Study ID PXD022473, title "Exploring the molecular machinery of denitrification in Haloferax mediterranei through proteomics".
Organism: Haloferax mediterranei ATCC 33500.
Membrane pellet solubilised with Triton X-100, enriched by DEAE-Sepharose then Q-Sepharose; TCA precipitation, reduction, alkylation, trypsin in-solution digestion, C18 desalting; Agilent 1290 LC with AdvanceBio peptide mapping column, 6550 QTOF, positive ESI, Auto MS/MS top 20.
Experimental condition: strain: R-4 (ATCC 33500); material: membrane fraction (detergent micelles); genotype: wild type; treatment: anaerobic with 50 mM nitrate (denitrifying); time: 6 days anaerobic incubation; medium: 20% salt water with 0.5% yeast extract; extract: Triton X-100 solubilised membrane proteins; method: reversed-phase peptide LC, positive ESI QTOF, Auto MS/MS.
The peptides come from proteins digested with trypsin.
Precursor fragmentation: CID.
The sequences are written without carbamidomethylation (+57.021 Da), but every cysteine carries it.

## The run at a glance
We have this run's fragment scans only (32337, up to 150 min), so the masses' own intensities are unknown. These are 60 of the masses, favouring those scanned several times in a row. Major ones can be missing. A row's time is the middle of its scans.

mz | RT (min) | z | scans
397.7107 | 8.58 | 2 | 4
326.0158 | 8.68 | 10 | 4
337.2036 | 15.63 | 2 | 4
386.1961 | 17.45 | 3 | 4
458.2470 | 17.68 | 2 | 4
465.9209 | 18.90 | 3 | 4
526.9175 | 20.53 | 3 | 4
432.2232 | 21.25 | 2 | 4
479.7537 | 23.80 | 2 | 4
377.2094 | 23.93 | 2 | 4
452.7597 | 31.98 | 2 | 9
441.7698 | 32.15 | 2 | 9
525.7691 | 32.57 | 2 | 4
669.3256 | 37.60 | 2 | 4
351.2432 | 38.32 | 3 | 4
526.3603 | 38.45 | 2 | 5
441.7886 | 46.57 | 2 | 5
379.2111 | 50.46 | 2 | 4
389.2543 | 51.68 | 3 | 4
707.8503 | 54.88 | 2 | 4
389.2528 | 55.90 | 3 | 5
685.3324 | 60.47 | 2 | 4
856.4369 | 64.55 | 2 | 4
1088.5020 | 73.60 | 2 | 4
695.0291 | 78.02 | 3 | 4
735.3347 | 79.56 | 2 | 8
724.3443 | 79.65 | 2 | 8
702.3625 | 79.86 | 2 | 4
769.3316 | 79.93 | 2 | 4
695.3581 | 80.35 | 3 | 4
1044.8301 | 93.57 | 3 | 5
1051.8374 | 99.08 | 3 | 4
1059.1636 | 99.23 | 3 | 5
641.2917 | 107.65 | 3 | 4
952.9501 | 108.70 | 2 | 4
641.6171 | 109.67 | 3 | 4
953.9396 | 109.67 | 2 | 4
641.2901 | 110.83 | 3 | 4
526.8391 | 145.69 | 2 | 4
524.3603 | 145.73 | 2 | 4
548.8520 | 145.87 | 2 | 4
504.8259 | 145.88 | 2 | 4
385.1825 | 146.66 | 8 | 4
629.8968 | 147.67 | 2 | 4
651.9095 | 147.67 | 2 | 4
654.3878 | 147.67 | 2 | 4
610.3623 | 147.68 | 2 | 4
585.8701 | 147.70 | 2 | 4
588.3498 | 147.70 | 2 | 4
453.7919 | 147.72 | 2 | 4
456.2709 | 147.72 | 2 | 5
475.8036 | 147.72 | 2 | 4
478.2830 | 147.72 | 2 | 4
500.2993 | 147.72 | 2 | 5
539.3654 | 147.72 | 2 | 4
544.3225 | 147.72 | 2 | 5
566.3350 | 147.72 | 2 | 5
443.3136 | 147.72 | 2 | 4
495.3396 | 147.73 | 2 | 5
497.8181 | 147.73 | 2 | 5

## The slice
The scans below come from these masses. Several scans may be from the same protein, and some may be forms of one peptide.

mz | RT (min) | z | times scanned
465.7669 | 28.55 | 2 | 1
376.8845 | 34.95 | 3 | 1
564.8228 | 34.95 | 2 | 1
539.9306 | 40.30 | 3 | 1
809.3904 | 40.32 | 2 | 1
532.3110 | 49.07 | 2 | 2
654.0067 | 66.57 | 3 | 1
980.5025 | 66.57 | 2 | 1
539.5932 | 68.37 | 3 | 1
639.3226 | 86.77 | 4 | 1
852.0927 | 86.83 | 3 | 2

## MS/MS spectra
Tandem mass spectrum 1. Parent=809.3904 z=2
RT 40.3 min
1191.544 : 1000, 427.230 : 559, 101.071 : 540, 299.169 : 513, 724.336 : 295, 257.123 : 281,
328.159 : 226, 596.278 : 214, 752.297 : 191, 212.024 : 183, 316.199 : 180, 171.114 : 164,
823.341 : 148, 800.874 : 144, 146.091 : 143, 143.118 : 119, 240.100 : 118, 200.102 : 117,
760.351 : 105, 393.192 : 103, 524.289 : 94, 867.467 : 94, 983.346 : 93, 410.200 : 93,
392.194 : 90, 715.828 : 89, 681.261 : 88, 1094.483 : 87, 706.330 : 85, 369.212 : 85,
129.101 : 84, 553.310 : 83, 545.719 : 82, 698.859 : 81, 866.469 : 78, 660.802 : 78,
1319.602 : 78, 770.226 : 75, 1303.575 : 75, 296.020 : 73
Fragment assignments: 101.071 = Q immonium; 129.101 = y1-H2O; 143.118 = a2; 171.114 = b2; 200.102 = internal-AQ; 257.123 = internal-QQ; 299.169 = b3; 328.159 = internal-AQQ; 369.212 = internal-PGTL; 392.194 = y4; 410.200 = b4-NH3; 427.230 = b4; 524.289 = b5; 596.278 = y12^2; 681.261 = y6; 715.828 = y14-NH3^2; 724.336 = y14^2; 752.297 = y7; 800.874 = precursor-NH3^2; 823.341 = y8; 866.469 = b9; 1094.483 = y11; 1191.544 = y12; 1319.602 = y13
Candidates, best first:
  VAQQPGTLAACEMGGK - 0.99
From: Aldehyde dehydrogenase (putA, I3R3V2)

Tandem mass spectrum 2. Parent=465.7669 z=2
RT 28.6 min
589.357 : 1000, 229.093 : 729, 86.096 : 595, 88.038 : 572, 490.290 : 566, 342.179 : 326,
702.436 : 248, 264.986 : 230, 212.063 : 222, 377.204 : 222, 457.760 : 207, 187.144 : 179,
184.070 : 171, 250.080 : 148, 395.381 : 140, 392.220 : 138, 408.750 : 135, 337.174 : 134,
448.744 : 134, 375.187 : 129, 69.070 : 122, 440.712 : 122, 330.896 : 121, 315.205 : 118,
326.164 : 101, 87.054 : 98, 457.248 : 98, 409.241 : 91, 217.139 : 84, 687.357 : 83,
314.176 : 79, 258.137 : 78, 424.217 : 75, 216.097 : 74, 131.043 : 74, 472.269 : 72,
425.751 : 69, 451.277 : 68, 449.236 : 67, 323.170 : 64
Fragment assignments: 86.096 = L/I immonium; 87.054 = a1; 212.063 = b2-NH3; 229.093 = b2; 342.179 = b3; 377.204 = y3; 408.750 = y7^2; 424.217 = b4-NH3; 457.248 = precursor-NH3^2; 472.269 = y4-H2O; 490.290 = y4; 589.357 = y5; 702.436 = y6
Candidates, best first:
  NNIVITEK - 0.99
From: Aldehyde dehydrogenase (putA, I3R3V2)

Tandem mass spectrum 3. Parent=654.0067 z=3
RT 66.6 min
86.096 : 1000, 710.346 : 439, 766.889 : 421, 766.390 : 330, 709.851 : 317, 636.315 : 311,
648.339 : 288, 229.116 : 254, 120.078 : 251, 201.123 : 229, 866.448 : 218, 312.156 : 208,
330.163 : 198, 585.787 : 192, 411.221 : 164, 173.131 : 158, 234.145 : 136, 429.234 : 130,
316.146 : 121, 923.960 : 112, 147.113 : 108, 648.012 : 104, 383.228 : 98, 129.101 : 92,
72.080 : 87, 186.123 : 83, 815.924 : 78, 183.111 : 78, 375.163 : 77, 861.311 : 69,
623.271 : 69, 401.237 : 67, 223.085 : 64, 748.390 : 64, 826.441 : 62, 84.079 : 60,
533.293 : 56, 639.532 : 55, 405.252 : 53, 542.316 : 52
Fragment assignments: 72.080 = V immonium; 86.096 = L/I immonium; 120.078 = F immonium; 129.101 = y1-H2O; 147.113 = y1; 201.123 = a2; 229.116 = b2; 234.145 = y2; 312.156 = b3-H2O; 330.163 = b3; 401.237 = a4; 411.221 = b4-H2O; 429.234 = b4; 533.293 = y5; 542.316 = b5; 585.787 = y12^2; 636.315 = y13^2; 709.851 = y14^2; 710.346 = y7-NH3; 766.390 = y15^2; 766.889 = y15^2 isotope; 815.924 = y16^2; 826.441 = y8; 866.448 = y17^2; 923.960 = y18^2
Candidates, best first:
  IDTVLFTGSAEVGHEVASK - 0.99
From: Aldehyde dehydrogenase (putA, I3R3V2)

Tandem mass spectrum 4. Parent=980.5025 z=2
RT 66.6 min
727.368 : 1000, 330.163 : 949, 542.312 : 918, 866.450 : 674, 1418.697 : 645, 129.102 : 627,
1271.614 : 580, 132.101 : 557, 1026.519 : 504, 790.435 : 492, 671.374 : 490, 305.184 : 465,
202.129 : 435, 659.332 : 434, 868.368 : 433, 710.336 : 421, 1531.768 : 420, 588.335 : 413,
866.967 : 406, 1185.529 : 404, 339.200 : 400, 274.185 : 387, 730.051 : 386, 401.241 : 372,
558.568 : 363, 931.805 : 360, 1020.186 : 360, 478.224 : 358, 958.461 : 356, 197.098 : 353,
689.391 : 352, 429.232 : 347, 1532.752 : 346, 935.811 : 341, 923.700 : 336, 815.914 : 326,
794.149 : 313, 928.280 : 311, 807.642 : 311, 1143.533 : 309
The same neutral mass as scan 3, at another charge and at about the same time. Shared peaks include scan 3's b3, b4, b5, y16^2 and y17^2.
Fragment assignments: 129.102 = y1-H2O; 305.184 = y3; 330.163 = b3; 429.232 = b4; 542.312 = b5; 671.374 = b6-H2O; 689.391 = b6; 710.336 = y7-NH3; 727.368 = y7; 790.435 = b7; 815.914 = y16^2; 866.450 = y17^2; 1026.519 = y10; 1271.614 = y13; 1418.697 = y14; 1531.768 = y15
Candidates, best first:
  IDTVLFTGSAEVGHEVASK - 0.99
From: Aldehyde dehydrogenase (putA, I3R3V2)

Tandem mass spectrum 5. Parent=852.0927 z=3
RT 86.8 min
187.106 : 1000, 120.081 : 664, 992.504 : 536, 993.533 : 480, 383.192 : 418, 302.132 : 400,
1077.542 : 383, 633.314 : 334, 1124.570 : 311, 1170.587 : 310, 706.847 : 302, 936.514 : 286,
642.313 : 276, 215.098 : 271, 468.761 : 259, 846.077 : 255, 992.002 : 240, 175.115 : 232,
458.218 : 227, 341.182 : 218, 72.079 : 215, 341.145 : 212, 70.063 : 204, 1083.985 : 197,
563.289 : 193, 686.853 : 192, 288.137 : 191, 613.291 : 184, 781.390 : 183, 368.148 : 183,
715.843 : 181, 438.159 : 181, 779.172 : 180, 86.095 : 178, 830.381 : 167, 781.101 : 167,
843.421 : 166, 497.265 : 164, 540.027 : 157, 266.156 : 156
Fragment assignments: 70.063 = P immonium; 72.079 = V immonium; 86.095 = L/I immonium; 120.081 = F immonium; 187.106 = a2; 302.132 = b3; 383.192 = b4-H2O; 458.218 = b5; 468.761 = y8^2; 497.265 = y9^2; 613.291 = y5; 633.314 = b12-H2O^2; 642.313 = b12^2; 686.853 = y12^2; 706.847 = b13-H2O^2; 715.843 = b13^2; 846.077 = precursor-H2O^3; 936.514 = y8; 992.002 = y17^2; 992.504 = y17^2 isotope; 993.533 = y9; 1077.542 = y19^2; 1124.570 = y10; 1170.587 = y21^2
Candidates, best first:
  DVSVGNPLREDTFMGPLIEAEHK - 0.99
From: Aldehyde dehydrogenase (putA, I3R3V2)

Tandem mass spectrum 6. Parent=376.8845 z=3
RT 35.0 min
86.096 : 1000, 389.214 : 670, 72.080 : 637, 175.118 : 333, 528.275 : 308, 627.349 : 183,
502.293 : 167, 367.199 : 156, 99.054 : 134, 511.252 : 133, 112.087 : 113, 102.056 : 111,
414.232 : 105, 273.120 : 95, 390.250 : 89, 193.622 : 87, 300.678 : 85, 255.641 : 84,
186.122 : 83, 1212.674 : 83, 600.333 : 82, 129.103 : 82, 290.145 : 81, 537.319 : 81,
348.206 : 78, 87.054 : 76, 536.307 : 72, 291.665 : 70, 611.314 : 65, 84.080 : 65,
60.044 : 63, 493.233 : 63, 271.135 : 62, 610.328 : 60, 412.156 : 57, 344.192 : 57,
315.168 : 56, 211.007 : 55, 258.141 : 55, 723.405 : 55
Fragment assignments: 72.080 = V immonium; 84.080 = K-NH3 immonium; 86.096 = L/I immonium; 87.054 = N immonium; 112.087 = R-NH3 immonium; 175.118 = y1; 255.641 = b5-H2O^2; 258.141 = b2; 273.120 = y2-NH3; 290.145 = y2; 315.168 = b3; 389.214 = y3; 414.232 = b4; 502.293 = y4; 511.252 = b5-NH3; 528.275 = b5; 610.328 = b6-NH3; 627.349 = b6; 723.405 = b7-NH3
Candidates, best first:
  KEGVNVLVDR - 0.99
From: Aldehyde dehydrogenase (putA, I3R3V2)

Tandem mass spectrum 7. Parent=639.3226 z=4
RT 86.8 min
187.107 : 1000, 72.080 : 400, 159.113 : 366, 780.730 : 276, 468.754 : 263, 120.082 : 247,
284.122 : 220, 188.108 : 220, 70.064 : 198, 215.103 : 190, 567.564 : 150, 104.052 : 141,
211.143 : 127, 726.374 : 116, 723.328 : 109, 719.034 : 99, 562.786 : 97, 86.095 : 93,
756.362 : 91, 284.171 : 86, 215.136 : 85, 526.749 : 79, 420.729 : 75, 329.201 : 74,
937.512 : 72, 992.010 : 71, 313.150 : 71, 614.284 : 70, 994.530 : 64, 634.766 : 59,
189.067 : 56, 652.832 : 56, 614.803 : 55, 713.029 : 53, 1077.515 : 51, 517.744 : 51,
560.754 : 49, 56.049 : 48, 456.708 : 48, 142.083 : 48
Fragment assignments: 70.064 = P immonium; 72.080 = V immonium; 86.095 = L/I immonium; 104.052 = M immonium; 120.082 = F immonium; 187.107 = a2; 188.108 = a2 isotope; 189.067 = internal-MG; 211.143 = internal-PL; 215.103 = b2; 284.122 = b3-H2O; 284.171 = y2; 468.754 = y8^2; 562.786 = y10^2; 726.374 = y6; 780.730 = y21^3; 992.010 = y17^2; 1077.515 = y19^2
Candidates, best first:
  DVSVGNPLREDTFMGPLIEAEHK - 0.90
From: Aldehyde dehydrogenase (putA, I3R3V2)

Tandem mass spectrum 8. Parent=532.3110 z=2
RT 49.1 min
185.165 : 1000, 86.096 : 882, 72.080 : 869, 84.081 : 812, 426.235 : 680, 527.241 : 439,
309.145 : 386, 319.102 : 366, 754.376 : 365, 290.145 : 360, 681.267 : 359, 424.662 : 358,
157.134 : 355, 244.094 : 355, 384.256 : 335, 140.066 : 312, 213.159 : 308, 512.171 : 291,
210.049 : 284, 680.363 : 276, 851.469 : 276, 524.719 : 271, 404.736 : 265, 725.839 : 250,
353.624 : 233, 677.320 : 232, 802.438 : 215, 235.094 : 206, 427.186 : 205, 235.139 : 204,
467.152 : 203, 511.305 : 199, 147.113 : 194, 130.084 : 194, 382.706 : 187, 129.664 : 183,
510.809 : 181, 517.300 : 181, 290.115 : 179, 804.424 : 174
Fragment assignments: 72.080 = V immonium; 84.081 = K-NH3 immonium; 86.096 = L/I immonium; 130.084 = y1-NH3; 147.113 = y1; 185.165 = a2; 213.159 = b2; 384.256 = b3; 426.235 = y7^2; 517.300 = y5; 680.363 = y6; 851.469 = y7
Candidates, best first:
  VLK[Carbamyl]YADLAK - 0.90
From: Aldehyde dehydrogenase (putA, I3R3V2)

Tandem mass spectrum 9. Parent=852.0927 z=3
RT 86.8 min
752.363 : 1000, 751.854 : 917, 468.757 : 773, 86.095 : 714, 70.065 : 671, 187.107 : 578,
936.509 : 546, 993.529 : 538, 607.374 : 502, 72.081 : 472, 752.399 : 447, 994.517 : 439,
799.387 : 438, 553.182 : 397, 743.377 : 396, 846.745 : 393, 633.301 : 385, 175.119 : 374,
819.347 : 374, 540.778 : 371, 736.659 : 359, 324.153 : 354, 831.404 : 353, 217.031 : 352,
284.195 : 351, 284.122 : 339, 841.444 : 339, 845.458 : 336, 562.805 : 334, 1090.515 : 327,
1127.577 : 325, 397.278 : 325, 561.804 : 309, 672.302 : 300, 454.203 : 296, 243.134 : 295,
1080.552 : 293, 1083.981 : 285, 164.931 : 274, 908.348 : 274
Same precursor as scan 5 and at about the same time. Recurring here: scan 5's y8, y8^2 and y9.
Fragment assignments: 70.065 = P immonium; 72.081 = V immonium; 86.095 = L/I immonium; 187.107 = a2; 284.122 = b3-H2O; 468.757 = y8^2; 633.301 = b12-H2O^2; 936.509 = y8; 993.529 = y9
Candidates, best first:
  DVSVGNPLREDTFMGPLIEAEHK - 0.60
From: Aldehyde dehydrogenase (putA, I3R3V2), if the peptide is right

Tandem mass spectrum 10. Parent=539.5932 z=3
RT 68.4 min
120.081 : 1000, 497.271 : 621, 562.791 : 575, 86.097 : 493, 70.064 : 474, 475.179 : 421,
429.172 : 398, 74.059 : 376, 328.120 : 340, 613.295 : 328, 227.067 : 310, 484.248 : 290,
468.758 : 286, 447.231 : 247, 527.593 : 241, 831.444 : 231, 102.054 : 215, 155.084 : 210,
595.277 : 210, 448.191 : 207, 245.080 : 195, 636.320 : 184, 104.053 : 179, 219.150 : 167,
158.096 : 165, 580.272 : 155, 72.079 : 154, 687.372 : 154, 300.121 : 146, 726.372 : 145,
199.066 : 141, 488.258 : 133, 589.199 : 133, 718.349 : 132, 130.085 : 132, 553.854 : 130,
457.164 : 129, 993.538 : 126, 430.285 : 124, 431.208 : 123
Against scan 5, this peptide measures about 937.50 Da lighter. The peaks in common include scan 5's y5, y8^2, y9 and y9^2.
Fragment assignments: 70.064 = P immonium; 74.059 = y1^2; 86.097 = L/I immonium; 102.054 = a1; 104.053 = M immonium; 120.081 = F immonium; 130.085 = y1-NH3; 227.067 = b2-H2O; 245.080 = b2; 328.120 = b3-H2O; 468.758 = y8^2; 475.179 = b4-H2O; 484.248 = y4; 488.258 = y9-H2O^2; 497.271 = y9^2; 562.791 = y10^2; 595.277 = y5-H2O; 613.295 = y5; 636.320 = y11^2; 726.372 = y6; 993.538 = y9
Candidates, best first:
  EDTFMGPLIEAEHK - 0.99
From: Aldehyde dehydrogenase (putA, I3R3V2)

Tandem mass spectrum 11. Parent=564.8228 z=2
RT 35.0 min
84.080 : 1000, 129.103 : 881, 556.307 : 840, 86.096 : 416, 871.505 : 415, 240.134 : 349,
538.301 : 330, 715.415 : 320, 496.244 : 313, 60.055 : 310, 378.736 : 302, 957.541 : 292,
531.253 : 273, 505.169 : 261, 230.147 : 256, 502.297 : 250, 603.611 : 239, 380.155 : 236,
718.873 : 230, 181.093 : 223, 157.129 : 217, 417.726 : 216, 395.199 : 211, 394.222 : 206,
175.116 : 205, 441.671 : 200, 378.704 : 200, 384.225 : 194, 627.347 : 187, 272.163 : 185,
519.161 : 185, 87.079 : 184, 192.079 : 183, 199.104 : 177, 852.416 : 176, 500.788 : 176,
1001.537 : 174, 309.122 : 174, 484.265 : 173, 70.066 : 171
The same neutral mass as scan 6, at another charge and at about the same time. Recurring here: scan 6's b6, y1 and y4.
Fragment assignments: 84.080 = K-NH3 immonium; 86.096 = L/I immonium; 175.116 = y1; 230.147 = a2; 240.134 = b2-H2O; 502.297 = y4; 556.307 = precursor-NH3^2; 627.347 = b6; 715.415 = y6; 871.505 = y8
Candidates, best first:
  KEGVNVLVDR - 0.90
From: Aldehyde dehydrogenase (putA, I3R3V2)

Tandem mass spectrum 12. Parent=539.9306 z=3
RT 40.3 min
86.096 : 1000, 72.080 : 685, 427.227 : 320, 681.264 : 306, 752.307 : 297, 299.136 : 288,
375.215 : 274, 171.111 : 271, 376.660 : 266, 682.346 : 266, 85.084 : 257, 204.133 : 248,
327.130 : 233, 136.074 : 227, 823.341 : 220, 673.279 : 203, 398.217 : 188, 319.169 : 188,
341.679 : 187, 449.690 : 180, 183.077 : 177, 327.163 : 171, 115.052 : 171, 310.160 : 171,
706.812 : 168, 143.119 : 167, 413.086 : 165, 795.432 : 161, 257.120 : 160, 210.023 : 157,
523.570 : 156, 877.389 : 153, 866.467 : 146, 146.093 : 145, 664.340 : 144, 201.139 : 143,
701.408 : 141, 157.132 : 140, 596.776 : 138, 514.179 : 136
The same neutral mass as scan 1, at another charge and at about the same time. The peaks in common include scan 1's b2, b4, b9, y6, y7 and y8.
Fragment assignments: 72.080 = V immonium; 86.096 = L/I immonium; 143.119 = a2; 171.111 = b2; 204.133 = y2; 376.660 = y7^2; 427.227 = b4; 664.340 = b7-H2O; 681.264 = y6; 682.346 = b7; 752.307 = y7; 795.432 = b8; 823.341 = y8; 866.467 = b9
Candidates, best first:
  VAQQPGTLAACEMGGK - 0.90
From: Aldehyde dehydrogenase (putA, I3R3V2)

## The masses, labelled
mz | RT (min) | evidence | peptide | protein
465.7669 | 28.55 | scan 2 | NNIVITEK | putA
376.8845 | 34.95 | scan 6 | KEGVNVLVDR | putA
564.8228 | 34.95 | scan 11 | KEGVNVLVDR | putA
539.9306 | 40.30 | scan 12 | VAQQPGTLAACEMGGK | putA
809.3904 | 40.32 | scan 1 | VAQQPGTLAACEMGGK | putA
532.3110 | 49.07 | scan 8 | VLK[Carbamyl]YADLAK | putA
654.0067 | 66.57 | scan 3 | IDTVLFTGSAEVGHEVASK | putA
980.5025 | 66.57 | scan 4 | IDTVLFTGSAEVGHEVASK | putA
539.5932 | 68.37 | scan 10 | EDTFMGPLIEAEHK | putA
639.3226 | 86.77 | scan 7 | DVSVGNPLREDTFMGPLIEAEHK | putA
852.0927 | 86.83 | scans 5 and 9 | DVSVGNPLREDTFMGPLIEAEHK | putA

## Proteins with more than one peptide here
- Scans 1, 2, 3, 4, 5, 6, 7, 8, 10, 11 and 12: 7 peptides of Aldehyde dehydrogenase (putA, I3R3V2). These scans cover residues 220-262, 310-332 and 335-353 of its 507 residues. Scan 9 may belong here too.